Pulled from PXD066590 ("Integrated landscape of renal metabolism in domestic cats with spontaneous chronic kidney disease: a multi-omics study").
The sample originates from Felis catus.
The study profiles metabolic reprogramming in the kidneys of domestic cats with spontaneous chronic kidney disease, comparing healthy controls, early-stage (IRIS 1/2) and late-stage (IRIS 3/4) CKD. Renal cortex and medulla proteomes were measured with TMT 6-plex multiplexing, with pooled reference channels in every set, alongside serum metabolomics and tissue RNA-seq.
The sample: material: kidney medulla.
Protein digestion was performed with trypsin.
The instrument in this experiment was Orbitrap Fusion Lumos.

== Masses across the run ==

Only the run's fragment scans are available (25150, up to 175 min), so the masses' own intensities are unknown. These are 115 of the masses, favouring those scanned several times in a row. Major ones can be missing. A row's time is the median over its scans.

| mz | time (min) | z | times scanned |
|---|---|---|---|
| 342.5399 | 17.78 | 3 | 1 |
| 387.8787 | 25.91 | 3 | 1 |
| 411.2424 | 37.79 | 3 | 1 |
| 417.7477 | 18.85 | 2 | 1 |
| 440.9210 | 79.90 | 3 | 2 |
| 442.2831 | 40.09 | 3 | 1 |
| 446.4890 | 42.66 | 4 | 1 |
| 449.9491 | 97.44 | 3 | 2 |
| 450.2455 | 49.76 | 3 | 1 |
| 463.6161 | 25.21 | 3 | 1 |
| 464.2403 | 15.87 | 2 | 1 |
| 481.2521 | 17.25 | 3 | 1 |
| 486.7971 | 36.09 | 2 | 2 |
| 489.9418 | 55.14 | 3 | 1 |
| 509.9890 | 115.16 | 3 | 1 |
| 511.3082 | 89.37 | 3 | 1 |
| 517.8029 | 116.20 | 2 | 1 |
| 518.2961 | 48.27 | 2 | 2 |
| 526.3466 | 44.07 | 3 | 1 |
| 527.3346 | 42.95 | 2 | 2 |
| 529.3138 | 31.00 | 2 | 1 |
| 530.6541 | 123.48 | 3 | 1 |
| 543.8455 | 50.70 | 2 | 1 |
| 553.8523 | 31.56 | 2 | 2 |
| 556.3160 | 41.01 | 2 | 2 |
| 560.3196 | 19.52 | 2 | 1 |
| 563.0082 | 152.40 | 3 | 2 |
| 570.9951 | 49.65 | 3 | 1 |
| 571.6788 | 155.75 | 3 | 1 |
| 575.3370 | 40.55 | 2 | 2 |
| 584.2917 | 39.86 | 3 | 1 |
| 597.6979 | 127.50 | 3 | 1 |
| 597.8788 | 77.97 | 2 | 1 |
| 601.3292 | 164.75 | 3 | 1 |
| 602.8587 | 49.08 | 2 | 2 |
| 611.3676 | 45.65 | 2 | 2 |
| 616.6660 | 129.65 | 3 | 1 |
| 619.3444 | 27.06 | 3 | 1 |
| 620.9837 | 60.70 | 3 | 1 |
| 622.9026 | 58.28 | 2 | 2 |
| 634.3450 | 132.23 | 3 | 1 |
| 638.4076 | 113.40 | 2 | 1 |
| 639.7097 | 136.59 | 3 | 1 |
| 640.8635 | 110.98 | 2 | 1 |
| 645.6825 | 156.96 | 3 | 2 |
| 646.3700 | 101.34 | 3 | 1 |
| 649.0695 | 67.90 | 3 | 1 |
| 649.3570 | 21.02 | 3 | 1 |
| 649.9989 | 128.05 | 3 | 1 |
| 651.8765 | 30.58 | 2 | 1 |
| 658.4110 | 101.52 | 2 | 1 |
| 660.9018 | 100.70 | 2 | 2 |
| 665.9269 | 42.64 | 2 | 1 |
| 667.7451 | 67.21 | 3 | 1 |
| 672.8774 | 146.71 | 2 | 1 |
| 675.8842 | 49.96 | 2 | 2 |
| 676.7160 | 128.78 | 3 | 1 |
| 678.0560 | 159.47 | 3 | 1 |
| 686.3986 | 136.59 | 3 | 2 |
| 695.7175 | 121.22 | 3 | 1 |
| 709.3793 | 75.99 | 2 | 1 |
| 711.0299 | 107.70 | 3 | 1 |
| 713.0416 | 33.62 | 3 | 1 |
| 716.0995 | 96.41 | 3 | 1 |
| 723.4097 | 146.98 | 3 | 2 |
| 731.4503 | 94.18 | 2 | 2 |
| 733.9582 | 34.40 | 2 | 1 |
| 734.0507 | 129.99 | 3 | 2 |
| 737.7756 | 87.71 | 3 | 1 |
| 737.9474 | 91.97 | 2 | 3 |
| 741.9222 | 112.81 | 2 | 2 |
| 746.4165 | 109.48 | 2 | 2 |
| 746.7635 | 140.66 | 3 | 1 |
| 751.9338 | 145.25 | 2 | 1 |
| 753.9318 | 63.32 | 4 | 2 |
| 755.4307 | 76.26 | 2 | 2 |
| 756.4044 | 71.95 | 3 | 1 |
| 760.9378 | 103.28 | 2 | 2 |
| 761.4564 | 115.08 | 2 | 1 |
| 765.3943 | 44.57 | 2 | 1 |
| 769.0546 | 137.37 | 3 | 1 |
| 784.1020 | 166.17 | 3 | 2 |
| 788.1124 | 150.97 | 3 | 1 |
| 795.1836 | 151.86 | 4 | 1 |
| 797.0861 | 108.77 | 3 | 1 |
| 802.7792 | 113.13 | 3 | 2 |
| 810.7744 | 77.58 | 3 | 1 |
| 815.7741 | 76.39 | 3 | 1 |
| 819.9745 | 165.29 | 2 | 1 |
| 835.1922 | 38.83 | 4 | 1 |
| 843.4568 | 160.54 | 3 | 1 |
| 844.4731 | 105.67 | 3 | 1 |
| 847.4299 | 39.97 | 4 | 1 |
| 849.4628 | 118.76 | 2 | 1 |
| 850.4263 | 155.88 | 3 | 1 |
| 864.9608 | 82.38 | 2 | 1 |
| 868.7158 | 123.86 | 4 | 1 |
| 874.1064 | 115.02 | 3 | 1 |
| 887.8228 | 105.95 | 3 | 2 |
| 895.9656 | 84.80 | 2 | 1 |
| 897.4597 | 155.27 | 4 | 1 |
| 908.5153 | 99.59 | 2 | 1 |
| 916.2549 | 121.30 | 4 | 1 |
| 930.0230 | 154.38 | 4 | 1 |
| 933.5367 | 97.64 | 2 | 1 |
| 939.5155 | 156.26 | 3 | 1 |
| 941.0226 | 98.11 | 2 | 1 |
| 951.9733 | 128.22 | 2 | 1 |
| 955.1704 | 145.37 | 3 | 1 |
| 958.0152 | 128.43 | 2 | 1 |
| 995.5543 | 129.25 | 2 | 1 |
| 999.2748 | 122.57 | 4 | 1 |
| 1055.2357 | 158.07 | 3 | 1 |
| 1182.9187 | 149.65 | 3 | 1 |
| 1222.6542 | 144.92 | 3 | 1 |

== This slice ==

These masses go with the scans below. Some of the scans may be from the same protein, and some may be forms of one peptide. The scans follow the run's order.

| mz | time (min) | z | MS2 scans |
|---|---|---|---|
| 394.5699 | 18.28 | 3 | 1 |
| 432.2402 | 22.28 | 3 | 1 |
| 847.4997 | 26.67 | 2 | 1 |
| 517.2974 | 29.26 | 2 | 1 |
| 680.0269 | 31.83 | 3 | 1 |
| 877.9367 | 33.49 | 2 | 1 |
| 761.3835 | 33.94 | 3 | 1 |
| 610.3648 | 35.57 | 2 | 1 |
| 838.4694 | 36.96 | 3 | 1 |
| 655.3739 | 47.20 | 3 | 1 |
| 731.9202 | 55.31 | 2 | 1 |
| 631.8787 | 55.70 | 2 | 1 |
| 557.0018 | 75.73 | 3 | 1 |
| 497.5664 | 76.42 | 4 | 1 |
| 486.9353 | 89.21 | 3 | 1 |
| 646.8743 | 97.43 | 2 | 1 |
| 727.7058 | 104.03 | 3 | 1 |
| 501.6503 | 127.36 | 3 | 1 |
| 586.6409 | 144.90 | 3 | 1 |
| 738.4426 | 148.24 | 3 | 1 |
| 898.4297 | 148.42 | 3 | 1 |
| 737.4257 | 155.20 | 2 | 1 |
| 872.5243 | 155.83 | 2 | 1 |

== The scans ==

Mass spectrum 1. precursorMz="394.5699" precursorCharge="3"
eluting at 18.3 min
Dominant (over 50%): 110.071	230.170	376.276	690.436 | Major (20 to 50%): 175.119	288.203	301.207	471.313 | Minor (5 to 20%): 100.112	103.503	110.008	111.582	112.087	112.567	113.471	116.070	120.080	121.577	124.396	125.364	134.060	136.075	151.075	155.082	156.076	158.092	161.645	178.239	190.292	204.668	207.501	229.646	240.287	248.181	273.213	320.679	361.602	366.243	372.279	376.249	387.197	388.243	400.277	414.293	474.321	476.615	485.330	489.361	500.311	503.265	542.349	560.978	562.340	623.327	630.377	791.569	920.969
Rank 1: [+229.1629]-AVAAPRPDR 85%; alternatively other 15%
Peak assignments:
  175.12 y1
  387.20 y3
  320.68 y5^2
  301.21 b1
  400.28 b2
  471.31 b3
  542.35 b4
  158.09 y1-17
  623.33 y5-17
  273.21 a1
  372.28 a2
  112.09 immonium R-17
  230.17 whole tag

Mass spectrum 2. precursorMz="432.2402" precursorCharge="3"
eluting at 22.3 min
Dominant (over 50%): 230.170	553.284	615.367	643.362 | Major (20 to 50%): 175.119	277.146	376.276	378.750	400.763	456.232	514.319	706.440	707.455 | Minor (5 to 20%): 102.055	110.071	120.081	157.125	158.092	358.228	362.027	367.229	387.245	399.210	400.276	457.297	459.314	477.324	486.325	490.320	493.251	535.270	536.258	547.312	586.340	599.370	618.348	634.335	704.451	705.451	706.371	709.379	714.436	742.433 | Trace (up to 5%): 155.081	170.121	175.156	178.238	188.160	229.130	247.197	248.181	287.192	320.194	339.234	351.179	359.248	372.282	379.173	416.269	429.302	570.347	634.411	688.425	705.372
Rank 1: [+229.1629]-GLGGEVPGSHR 99%
Peak assignments:
  175.12 y1
  399.21 y3
  456.23 y4
  553.28 y5
  277.15 y5^2
  287.19 b1
  400.28 b2
  457.30 b3
  514.32 b4
  643.36 b5
  742.43 b6
  158.09 y1-17
  535.27 y5-18
  536.26 y5-17
  372.28 a2
  429.30 a3
  486.33 a4
  615.37 a5
  714.44 a6
  155.08 internal PG
  379.17 internal PGSH
  102.06 immonium E
  110.07 immonium H
  230.17 whole tag

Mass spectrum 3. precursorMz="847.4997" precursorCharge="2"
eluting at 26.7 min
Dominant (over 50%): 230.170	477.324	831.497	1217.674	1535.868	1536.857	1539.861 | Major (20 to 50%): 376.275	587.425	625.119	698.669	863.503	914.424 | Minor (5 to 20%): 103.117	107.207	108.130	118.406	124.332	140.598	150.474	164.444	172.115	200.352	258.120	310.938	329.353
Rank 1: [+229.1629]-K[+229.1629]EDALSDTK[+229.1629] 95%
Peak assignments:
  376.28 y1
  477.32 y2
  863.50 y6
  587.43 b1
  831.50 b3
  1217.67 b7
  230.17 whole tag

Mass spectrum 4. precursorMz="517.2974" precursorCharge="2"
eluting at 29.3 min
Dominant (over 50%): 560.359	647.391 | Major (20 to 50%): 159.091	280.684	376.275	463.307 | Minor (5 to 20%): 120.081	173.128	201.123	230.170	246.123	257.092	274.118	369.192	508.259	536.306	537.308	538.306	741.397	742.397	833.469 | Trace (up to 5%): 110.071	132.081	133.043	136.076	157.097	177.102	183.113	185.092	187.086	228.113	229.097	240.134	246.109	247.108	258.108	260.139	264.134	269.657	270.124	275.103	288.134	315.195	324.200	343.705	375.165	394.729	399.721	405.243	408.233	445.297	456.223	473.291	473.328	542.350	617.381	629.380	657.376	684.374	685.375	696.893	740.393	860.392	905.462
Rank 1: VTWSPSK[+229.1629] 99%
Peak assignments:
  376.28 y1
  463.31 y2
  560.36 y3
  647.39 y4
  324.20 y4^2
  833.47 y5
  201.12 b2
  445.30 y2-18
  542.35 y3-18
  629.38 y4-18
  315.20 y4-18^2
  408.23 y5-18^2
  183.11 b2-18
  369.19 b3-18
  456.22 b4-18
  173.13 a2
  157.10 internal SP-28
  185.09 internal SP
  246.12 internal WS-28
  260.14 internal TW-28
  270.12 internal TW-18
  274.12 internal WS
  288.13 internal TW
  375.17 internal TWS
  159.09 immonium W
  230.17 whole tag

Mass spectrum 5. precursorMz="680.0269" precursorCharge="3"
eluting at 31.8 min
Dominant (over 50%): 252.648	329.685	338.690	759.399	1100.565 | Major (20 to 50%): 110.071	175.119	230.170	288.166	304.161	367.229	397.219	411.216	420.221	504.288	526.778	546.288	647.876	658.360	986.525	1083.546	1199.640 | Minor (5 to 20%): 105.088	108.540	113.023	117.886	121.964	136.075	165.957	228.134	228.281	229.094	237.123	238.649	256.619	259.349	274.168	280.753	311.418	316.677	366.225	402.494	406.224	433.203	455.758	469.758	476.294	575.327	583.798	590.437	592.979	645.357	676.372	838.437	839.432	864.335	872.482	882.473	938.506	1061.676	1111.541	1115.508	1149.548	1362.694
Rank 1: [+229.1629]-HHATYVNNLNVLEER 99%
Peak assignments:
  175.12 y1
  304.16 y2
  433.20 y3
  546.29 y4
  645.36 y5
  759.40 y6
  872.48 y7
  986.53 y8
  1100.57 y9
  1199.64 y10
  1362.69 y11
  367.23 b1
  504.29 b2
  252.65 b2^2
  575.33 b3
  288.17 b3^2
  676.37 b4
  338.69 b4^2
  839.43 b5
  420.22 b5^2
  938.51 b6
  469.76 b6^2
  526.78 b7^2
  583.80 b8^2
  1083.55 y9-17
  658.36 b4-18
  329.69 b4-18^2
  411.22 b5-18^2
  476.29 a2
  228.13 internal NL
  229.09 internal NN
  110.07 immonium H
  136.08 immonium Y
  230.17 whole tag

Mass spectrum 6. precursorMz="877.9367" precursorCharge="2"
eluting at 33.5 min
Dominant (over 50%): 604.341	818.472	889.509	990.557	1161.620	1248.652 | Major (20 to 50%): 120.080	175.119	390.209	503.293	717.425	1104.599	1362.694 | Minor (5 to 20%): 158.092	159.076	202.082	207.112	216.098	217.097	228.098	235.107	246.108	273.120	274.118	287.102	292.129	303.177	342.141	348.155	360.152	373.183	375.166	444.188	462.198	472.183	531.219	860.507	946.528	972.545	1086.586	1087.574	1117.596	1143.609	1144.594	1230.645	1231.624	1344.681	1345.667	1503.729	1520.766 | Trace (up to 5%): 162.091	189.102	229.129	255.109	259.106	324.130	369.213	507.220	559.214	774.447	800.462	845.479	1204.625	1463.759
Rank 1: FSGTNSGNTATLTISGAR 99%
Peak assignments:
  175.12 y1
  303.18 y3
  390.21 y4
  503.29 y5
  604.34 y6
  717.43 y7
  818.47 y8
  889.51 y9
  990.56 y10
  1104.60 y11
  1161.62 y12
  1248.65 y13
  1362.69 y14
  1520.77 y16
  235.11 b2
  292.13 b3
  507.22 b5
  158.09 y1-17
  229.13 y2-17
  373.18 y4-17
  800.46 y8-18
  972.55 y10-18
  1086.59 y11-18
  1087.57 y11-17
  1143.61 y12-18
  1144.59 y12-17
  1230.65 y13-18
  1231.62 y13-17
  1344.68 y14-18
  1345.67 y14-17
  1503.73 y16-17
  217.10 b2-18
  274.12 b3-18
  375.17 b4-18
  207.11 a2
  159.08 internal GT
  202.08 internal NS
  216.10 internal TN
  228.10 internal SGT-18
  246.11 internal SGT
  255.11 internal GTN-18
  259.11 internal NSG
  273.12 internal GTN
  360.15 internal SGTN
  120.08 immonium F

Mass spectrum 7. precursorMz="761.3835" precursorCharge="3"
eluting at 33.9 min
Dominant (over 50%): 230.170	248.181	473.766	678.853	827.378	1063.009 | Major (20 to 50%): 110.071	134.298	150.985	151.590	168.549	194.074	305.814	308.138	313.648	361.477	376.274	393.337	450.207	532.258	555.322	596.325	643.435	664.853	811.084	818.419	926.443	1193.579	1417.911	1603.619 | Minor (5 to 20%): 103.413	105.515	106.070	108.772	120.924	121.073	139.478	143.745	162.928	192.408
Rank 1: [+229.1629]-DDK[+229.1629]ELC[+57.0215]HVC[+57.0215]C[+57.0215]MK[+229.1629] 90%
Peak assignments:
  376.27 y1
  827.38 y4
  926.44 y5
  532.26 y6^2
  473.77 b4^2
  678.85 b7^2
  110.07 immonium H
  230.17 whole tag

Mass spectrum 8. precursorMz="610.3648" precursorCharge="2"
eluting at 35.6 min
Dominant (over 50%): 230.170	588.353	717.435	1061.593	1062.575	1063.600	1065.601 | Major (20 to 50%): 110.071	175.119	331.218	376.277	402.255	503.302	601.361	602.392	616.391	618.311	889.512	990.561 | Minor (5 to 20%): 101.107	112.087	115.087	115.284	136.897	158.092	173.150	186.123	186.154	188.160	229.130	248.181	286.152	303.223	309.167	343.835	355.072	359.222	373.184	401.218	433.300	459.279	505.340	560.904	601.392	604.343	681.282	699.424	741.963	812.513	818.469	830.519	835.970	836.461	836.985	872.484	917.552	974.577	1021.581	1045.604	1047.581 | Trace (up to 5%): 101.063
Relative to scan 6, this peptide measures about 535.14 Da lighter. The peaks in common include that scan's y1, y6, y8 and y9.
Rank 1: [+229.1629]-TATLTISGAR 99%
Peak assignments:
  175.12 y1
  604.34 y6
  359.22 y7^2
  818.47 y8
  889.51 y9
  331.22 b1
  402.26 b2
  503.30 b3
  616.39 b4
  717.44 b5
  830.52 b6
  917.55 b7
  974.58 b8
  1045.60 b9
  158.09 y1-17
  229.13 y2-17
  286.15 y3-17
  373.18 y4-17
  872.48 y9-17
  699.42 b5-18
  812.51 b6-18
  303.22 a1
  601.36 parent-18^2
  112.09 immonium R-17
  230.17 whole tag

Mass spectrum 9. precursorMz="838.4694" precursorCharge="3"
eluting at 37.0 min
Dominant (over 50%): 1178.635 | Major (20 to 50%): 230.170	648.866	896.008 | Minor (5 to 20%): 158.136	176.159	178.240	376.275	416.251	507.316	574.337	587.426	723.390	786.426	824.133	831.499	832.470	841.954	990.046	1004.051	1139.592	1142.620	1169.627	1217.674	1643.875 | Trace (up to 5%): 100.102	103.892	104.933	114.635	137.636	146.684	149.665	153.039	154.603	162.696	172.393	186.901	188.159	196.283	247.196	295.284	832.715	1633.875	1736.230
Compared with scan 3, this peptide measures about 819.40 Da heavier. The peaks in common include that scan's b1, b3, b7 and y1.
Rank 1: [+229.1629]-K[+229.1629]EDALSDTK[+229.1629]DSEMK[+229.1629] 90%
Peak assignments:
  376.28 y1
  507.32 y2
  723.39 y4
  648.87 y7^2
  841.95 y11^2
  587.43 b1
  831.50 b3
  416.25 b3^2
  1217.67 b7
  896.01 b10^2
  1004.05 b12^2
  832.47 parent-18^3
  574.34 internal DTK[+229.1629]
  230.17 whole tag

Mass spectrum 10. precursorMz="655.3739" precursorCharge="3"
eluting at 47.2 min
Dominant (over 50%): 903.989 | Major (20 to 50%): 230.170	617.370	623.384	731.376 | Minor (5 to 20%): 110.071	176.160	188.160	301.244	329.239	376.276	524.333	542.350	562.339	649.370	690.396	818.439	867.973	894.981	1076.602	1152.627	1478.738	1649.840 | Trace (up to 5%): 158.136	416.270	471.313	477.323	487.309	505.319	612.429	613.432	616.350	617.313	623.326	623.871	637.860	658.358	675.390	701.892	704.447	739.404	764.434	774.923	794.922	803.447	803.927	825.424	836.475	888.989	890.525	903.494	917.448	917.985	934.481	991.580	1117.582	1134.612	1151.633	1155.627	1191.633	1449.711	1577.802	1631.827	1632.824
Rank 1: [+229.1629]-VSAEDWK[+229.1629]QGEK[+229.1629] 99%
Peak assignments:
  376.28 y1
  505.32 y2
  562.34 y3
  690.40 y4
  524.33 y5^2
  617.37 y6^2
  739.40 y8^2
  774.92 y9^2
  818.44 y10^2
  329.24 b1
  416.27 b2
  487.31 b3
  616.35 b4
  731.38 b5
  917.45 b6
  637.86 b7^2
  701.89 b8^2
  794.92 b10^2
  301.24 a1
  649.37 parent-18^3
  230.17 whole tag

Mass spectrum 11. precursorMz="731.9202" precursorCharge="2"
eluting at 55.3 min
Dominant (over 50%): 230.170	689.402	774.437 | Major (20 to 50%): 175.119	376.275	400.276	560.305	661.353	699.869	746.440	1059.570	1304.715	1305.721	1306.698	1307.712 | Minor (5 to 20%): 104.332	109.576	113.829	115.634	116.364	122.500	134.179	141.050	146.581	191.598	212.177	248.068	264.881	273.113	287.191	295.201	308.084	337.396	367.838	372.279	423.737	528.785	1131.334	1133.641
Rank 1: [+229.1629]-GLC[+57.0215]TLPSEK[+229.1629] 99%
Peak assignments:
  376.28 y1
  689.40 y4
  287.19 b1
  400.28 b2
  560.31 b3
  661.35 b4
  774.44 b5
  372.28 a2
  746.44 a5
  230.17 whole tag

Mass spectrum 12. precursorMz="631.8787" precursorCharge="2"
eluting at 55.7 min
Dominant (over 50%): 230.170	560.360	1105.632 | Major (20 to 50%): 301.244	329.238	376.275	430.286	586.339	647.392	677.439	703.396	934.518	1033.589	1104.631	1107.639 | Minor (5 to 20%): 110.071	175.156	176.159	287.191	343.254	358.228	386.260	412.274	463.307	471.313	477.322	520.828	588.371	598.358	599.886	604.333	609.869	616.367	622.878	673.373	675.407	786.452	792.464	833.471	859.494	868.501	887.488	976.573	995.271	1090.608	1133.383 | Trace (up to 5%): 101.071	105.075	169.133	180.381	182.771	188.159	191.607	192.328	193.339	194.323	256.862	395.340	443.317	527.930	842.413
Against scan 4, this peptide measures about 229.16 Da heavier. The peaks in common include that scan's y1, y2, y3, y4 and y5. Shifted by that mass: that scan's b2 to 430.29.
Rank 1: [+229.1629]-VTWSPSK[+229.1629] 99%
Peak assignments:
  376.28 y1
  463.31 y2
  560.36 y3
  647.39 y4
  833.47 y5
  934.52 y6
  329.24 b1
  430.29 b2
  616.37 b3
  703.40 b4
  887.49 b6
  412.27 b2-18
  598.36 b3-18
  301.24 a1
  588.37 a3
  622.88 parent-18^2
  230.17 whole tag

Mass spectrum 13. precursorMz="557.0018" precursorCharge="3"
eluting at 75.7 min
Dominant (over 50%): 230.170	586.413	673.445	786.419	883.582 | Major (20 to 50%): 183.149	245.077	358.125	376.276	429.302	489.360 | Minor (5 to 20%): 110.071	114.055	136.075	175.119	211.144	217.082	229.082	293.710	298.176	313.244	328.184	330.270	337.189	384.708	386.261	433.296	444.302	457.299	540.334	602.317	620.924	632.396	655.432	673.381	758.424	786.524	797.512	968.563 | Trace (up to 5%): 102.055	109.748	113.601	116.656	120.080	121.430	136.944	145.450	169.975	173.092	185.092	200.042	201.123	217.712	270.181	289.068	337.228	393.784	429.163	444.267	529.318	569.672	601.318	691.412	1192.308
Rank 1: [+42.0106]-ADEAK[+229.1629]PISPLK[+229.1629] 99%
Peak assignments:
  376.28 y1
  489.36 y2
  586.41 y3
  293.71 y3^2
  673.45 y4
  337.23 y4^2
  786.52 y5
  883.58 y6
  620.92 y7^2
  114.06 b1
  229.08 b2
  358.13 b3
  429.16 b4
  786.42 b5
  655.43 y4-18
  384.71 b5-18^2
  758.42 a5
  183.15 internal PI-28
  185.09 internal SP
  201.12 internal IS
  211.14 internal PI
  217.08 internal DE-28
  245.08 internal DE
  298.18 internal PIS
  429.30 internal AK[+229.1629]
  102.06 immonium E
  230.17 whole tag

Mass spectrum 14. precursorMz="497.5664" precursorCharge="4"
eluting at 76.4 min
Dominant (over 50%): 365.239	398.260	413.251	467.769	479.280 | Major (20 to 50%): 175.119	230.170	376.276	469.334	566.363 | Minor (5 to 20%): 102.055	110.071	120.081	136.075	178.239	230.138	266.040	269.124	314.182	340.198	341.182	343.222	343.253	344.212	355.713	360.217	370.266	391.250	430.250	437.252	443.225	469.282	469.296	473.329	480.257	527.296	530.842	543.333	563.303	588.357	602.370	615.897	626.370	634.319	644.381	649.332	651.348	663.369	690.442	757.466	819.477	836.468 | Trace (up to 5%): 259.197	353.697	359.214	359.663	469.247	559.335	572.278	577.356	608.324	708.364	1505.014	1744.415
Rank 1: [+229.1629]-AEITLVATK[+229.1629]PEK[+229.1629] 90%
Peak assignments:
  376.28 y1
  602.37 y3
  530.84 y5^2
  566.36 y6^2
  615.90 y7^2
  430.25 b2
  543.33 b3
  644.38 b4
  757.47 b5
  626.37 b4-18
  102.06 immonium E
  230.17 whole tag

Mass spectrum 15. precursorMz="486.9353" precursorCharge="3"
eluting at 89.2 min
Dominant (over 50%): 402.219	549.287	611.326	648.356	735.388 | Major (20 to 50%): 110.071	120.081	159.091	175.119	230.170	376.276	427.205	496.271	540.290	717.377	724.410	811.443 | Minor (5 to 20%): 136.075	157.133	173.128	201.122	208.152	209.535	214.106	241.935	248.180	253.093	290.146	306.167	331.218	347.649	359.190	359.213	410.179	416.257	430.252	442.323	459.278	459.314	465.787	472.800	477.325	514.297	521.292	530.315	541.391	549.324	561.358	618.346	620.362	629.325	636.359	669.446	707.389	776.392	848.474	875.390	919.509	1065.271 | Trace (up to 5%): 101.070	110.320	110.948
Rank 1: [+229.1629]-GDFVSLALHDR 99%
Peak assignments:
  175.12 y1
  290.15 y2
  427.21 y3
  214.11 y3^2
  540.29 y4
  611.33 y5
  306.17 y5^2
  724.41 y6
  811.44 y7
  402.22 b2
  549.29 b3
  648.36 b4
  735.39 b5
  848.47 b6
  919.51 b7
  410.18 y3-17
  707.39 y6-17
  717.38 b5-18
  521.29 a3
  620.36 a4
  173.13 internal SL-28
  201.12 internal SL
  253.09 internal HD
  110.07 immonium H
  120.08 immonium F
  230.17 whole tag

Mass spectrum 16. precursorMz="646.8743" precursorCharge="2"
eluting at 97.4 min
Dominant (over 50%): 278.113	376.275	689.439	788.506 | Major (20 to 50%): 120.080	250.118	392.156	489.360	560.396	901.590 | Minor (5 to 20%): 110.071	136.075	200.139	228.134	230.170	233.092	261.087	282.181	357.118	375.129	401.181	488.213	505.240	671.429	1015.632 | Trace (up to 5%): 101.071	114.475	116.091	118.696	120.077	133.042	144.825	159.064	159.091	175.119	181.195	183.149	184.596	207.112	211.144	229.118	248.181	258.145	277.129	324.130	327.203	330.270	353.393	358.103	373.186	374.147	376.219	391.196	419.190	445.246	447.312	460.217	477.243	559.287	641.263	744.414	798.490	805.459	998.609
Rank 1: NYNLVEALK[+229.1629] 99%
Peak assignments:
  376.28 y1
  489.36 y2
  560.40 y3
  689.44 y4
  788.51 y5
  901.59 y6
  1015.63 y7
  278.11 b2
  392.16 b3
  505.24 b4
  671.43 y4-18
  998.61 y7-17
  261.09 b2-17
  374.15 b3-18
  375.13 b3-17
  488.21 b4-17
  250.12 a2
  477.24 a4
  200.14 internal NL-28
  228.13 internal NL
  229.12 internal VE
  327.20 internal NLV
  391.20 internal YNL
  136.08 immonium Y
  230.17 whole tag

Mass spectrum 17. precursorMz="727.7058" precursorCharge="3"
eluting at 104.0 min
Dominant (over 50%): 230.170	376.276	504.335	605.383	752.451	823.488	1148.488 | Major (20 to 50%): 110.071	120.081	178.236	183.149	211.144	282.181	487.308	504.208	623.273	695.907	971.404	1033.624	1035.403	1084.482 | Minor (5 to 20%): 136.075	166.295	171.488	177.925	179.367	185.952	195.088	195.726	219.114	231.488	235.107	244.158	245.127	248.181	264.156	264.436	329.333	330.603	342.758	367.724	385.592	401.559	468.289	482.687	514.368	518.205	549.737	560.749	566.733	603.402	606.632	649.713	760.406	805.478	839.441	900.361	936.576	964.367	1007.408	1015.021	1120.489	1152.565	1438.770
Rank 1: FSC[+57.0215]M[+15.9949]VGHEALPLAFTQK[+229.1629] 99%
Peak assignments:
  376.28 y1
  504.34 y2
  605.38 y3
  752.45 y4
  823.49 y5
  936.58 y6
  1033.62 y7
  235.11 b2
  964.37 b8
  482.69 b8^2
  1035.40 b9
  518.21 b9^2
  1148.49 b10
  623.27 b11^2
  487.31 y2-17
  244.16 y2-17^2
  367.72 y4-18^2
  805.48 y5-18
  900.36 b8-64
  971.40 b9-64
  1084.48 b10-64
  1007.41 a9
  1120.49 a10
  183.15 internal LP-28
  195.09 internal GH
  211.14 internal LP
  219.11 internal AF
  282.18 internal ALP
  110.07 immonium H
  120.08 immonium F
  230.17 whole tag

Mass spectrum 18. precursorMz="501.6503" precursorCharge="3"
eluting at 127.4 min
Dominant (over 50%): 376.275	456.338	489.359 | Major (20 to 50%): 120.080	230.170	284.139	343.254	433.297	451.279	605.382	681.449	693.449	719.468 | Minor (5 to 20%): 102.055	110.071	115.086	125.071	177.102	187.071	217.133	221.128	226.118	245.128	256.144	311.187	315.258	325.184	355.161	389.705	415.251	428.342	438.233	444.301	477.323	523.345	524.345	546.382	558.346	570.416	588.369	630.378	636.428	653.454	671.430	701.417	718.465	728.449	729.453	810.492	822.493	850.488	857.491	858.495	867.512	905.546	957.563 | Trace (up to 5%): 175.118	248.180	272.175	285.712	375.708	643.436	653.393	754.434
Rank 1: [+229.1629]-LLPQEGFLK[+229.1629] 99%
Peak assignments:
  376.28 y1
  489.36 y2
  636.43 y3
  693.45 y4
  822.49 y5
  343.25 b1
  456.34 b2
  681.45 b4
  810.49 b5
  867.51 b6
  850.49 b6-17
  315.26 a1
  428.34 a2
  653.45 a4
  187.07 internal EG
  226.12 internal PQ
  355.16 internal PQE
  102.06 immonium E
  120.08 immonium F
  230.17 whole tag

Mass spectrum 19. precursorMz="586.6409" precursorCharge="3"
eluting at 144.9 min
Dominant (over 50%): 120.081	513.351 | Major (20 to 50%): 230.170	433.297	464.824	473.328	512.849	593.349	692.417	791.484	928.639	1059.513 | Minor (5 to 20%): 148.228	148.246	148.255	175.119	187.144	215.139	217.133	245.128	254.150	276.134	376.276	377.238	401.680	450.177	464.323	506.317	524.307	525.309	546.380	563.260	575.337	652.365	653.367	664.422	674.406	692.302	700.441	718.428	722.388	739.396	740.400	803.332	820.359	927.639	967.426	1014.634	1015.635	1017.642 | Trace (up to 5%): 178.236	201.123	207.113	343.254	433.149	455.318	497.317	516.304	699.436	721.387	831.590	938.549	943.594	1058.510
Rank 1: [+229.1629]-LYSVVFQEIC[+57.0215]DR 99%
Peak assignments:
  175.12 y1
  450.18 y3
  563.26 y4
  692.30 y5
  820.36 y6
  967.43 y7
  343.25 b1
  506.32 b2
  593.35 b3
  692.42 b4
  791.48 b5
  938.55 b6
  433.15 y3-17
  803.33 y6-17
  401.68 y6-18^2
  575.34 b3-18
  674.41 b4-18
  664.42 a4
  120.08 immonium F
  230.17 whole tag

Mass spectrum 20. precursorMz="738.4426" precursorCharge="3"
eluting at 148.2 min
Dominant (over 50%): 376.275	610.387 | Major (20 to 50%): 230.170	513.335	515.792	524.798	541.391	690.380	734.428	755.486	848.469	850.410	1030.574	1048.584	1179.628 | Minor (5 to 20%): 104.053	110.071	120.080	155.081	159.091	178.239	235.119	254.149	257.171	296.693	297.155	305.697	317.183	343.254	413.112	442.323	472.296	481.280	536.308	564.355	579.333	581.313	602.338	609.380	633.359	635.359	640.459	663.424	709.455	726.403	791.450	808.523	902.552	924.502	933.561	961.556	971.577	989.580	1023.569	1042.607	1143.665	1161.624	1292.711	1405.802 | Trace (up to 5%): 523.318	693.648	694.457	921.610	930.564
Rank 1: [+229.1629]-LEYVGGISMLIVVPHK[+229.1629] 99%
Peak assignments:
  376.28 y1
  513.34 y2
  257.17 y2^2
  610.39 y3
  305.70 y3^2
  709.46 y4
  808.52 y5
  921.61 y6
  343.25 b1
  472.30 b2
  635.36 b3
  734.43 b4
  791.45 b5
  848.47 b6
  961.56 b7
  1048.58 b8
  1179.63 b9
  1292.71 b10
  1405.80 b11
  1030.57 b8-18
  1161.62 b9-18
  933.56 a7
  235.12 internal PH
  104.05 immonium M
  110.07 immonium H
  230.17 whole tag
Likely interfering peptide: [+229.1629]-VSYFPTVPGVYIVSTK[+229.1629] (3+, m/z 739.10): y3 564.36, b3 579.33, y4 663.42, b4 726.40, b6 924.50, b7 1023.57

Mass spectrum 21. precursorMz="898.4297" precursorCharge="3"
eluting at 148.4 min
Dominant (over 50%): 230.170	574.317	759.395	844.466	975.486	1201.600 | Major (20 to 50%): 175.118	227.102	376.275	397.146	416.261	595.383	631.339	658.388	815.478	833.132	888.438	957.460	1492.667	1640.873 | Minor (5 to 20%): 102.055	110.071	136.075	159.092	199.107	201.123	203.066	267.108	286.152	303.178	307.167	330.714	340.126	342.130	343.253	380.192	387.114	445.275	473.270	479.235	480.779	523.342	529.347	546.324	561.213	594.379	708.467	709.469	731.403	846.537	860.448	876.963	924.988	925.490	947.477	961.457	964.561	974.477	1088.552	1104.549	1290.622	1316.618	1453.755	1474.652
Rank 1: [+229.1629]-GWTGQESLSDSDPEMWELLQR 99%
Peak assignments:
  175.12 y1
  303.18 y2
  416.26 y3
  529.35 y4
  658.39 y5
  844.47 y6
  1104.55 y8
  1201.60 y9
  1316.62 y10
  473.27 b2
  574.32 b3
  631.34 b4
  759.40 b5
  888.44 b6
  1088.55 b8
  1290.62 b10
  1492.67 b12
  286.15 y2-17
  957.46 b7-18
  1474.65 b12-18
  445.28 a2
  546.32 a3
  731.40 a5
  860.45 a6
  199.11 internal PE-28
  201.12 internal SL
  203.07 internal SD
  227.10 internal PE
  342.13 internal DPE
  102.06 immonium E
  159.09 immonium W
  230.17 whole tag

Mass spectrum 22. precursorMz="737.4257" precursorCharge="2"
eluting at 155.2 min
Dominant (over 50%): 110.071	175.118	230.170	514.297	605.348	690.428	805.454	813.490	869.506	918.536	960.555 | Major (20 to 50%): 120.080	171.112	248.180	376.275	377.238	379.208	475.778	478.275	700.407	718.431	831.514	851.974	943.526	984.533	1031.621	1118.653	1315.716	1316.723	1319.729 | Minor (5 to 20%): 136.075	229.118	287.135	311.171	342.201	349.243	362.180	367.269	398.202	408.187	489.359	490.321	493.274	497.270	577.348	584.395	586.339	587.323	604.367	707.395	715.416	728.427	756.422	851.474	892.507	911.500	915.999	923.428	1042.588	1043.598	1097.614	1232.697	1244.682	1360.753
Rank 1: [+229.1629]-FLDLLEPLER 99%
Peak assignments:
  175.12 y1
  514.30 y4
  756.42 y6
  869.51 y7
  984.53 y8
  1097.61 y9
  377.24 b1
  490.32 b2
  605.35 b3
  718.43 b4
  831.51 b5
  960.56 b6
  287.14 y2-17
  497.27 y4-17
  349.24 a1
  577.35 a3
  728.43 parent-18^2
  342.20 internal LDL
  120.08 immonium F
  230.17 whole tag

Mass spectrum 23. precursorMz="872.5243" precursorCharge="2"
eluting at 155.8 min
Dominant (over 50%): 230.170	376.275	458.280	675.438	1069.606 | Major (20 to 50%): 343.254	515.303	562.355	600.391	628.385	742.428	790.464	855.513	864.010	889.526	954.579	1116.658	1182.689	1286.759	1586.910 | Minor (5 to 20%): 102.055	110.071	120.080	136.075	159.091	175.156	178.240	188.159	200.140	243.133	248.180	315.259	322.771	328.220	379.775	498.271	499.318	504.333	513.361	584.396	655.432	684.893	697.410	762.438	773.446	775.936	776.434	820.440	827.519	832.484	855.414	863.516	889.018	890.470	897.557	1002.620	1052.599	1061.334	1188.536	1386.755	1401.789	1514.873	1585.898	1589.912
Rank 1: [+229.1629]-LDGLNLVDIWK[+229.1629] 99%
Peak assignments:
  376.28 y1
  562.36 y2
  675.44 y3
  790.46 y4
  889.53 y5
  1002.62 y6
  1116.66 y7
  1286.76 y9
  1401.79 y10
  343.25 b1
  458.28 b2
  515.30 b3
  628.39 b4
  742.43 b5
  855.51 b6
  954.58 b7
  1069.61 b8
  1182.69 b9
  315.26 a1
  600.39 a4
  827.52 a6
  863.52 parent-18^2
  864.01 parent-17^2
  159.09 immonium W
  230.17 whole tag

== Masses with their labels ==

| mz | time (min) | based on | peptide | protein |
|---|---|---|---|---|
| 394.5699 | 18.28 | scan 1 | [+229.1629]-AVAAPRPDR | CSDE1 |
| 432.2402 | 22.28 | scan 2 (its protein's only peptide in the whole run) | [+229.1629]-GLGGEVPGSHR | TMEM205 (rests on one peptide) |
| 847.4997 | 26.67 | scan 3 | [+229.1629]-K[+229.1629]EDALSDTK[+229.1629] | CLU |
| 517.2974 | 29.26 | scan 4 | VTWSPSK[+229.1629] | IgA constant region (A0A291NGR8) |
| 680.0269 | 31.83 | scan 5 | [+229.1629]-HHATYVNNLNVLEER | SOD2 |
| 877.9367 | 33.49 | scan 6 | FSGTNSGNTATLTISGAR | Ig lambda variable (A0A291NH93) |
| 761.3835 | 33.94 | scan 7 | [+229.1629]-DDK[+229.1629]ELC[+57.0215]HVC[+57.0215]C[+57.0215]MK[+229.1629] | ADAM10 |
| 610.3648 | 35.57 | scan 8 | [+229.1629]-TATLTISGAR | Ig lambda variable (A0A291NH93) |
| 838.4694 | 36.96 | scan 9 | [+229.1629]-K[+229.1629]EDALSDTK[+229.1629]DSEMK[+229.1629] | CLU |
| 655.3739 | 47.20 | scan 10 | [+229.1629]-VSAEDWK[+229.1629]QGEK[+229.1629] | IgA constant region (A0A291NGR8) |
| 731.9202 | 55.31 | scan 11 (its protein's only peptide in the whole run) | [+229.1629]-GLC[+57.0215]TLPSEK[+229.1629] | FMO2 (rests on one peptide) |
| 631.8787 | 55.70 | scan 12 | [+229.1629]-VTWSPSK[+229.1629] | IgA constant region (A0A291NGR8) |
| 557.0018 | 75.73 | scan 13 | [+42.0106]-ADEAK[+229.1629]PISPLK[+229.1629] | SLC25A20 |
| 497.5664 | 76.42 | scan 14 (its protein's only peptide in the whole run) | [+229.1629]-AEITLVATK[+229.1629]PEK[+229.1629] | COPG2 (rests on one peptide) |
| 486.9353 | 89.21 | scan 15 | [+229.1629]-GDFVSLALHDR | AGRN |
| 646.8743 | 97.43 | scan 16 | NYNLVEALK[+229.1629] | SERPIND1 |
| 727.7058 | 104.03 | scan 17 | FSC[+57.0215]M[+15.9949]VGHEALPLAFTQK[+229.1629] | IgA constant region (A0A291NGR8) |
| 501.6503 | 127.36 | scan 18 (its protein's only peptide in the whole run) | [+229.1629]-LLPQEGFLK[+229.1629] | OXA1L (rests on one peptide) |
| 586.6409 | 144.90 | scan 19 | [+229.1629]-LYSVVFQEIC[+57.0215]DR | PUDP |
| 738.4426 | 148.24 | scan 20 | [+229.1629]-LEYVGGISMLIVVPHK[+229.1629] | SERPIND1 |
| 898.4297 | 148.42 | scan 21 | [+229.1629]-GWTGQESLSDSDPEMWELLQR | SHMT2 |
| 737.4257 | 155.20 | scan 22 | [+229.1629]-FLDLLEPLER | SPTB |
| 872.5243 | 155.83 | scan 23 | [+229.1629]-LDGLNLVDIWK[+229.1629] | ALPL |

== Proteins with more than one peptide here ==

- Scans 3 and 9: 2 peptides of Clusterin (CLU, A0ABI7ZKA1). These scans cover residues 91-104 of its 458 residues.
- Scans 4, 10, 12 and 17: 3 peptides of IgA constant region (A0A291NGR8). These scans cover residues 80-86 and 332-359 of its 385 residues.
- Scans 6 and 8: 2 peptides of Ig lambda variable (A0A291NH93). These scans cover residues 80-97 of its 189 residues.
- Scans 16 and 20: 2 peptides of Serpin domain-containing protein (SERPIND1, A0ABI8AET7). These scans cover residues 344-359 and 399-407 of its 496 residues.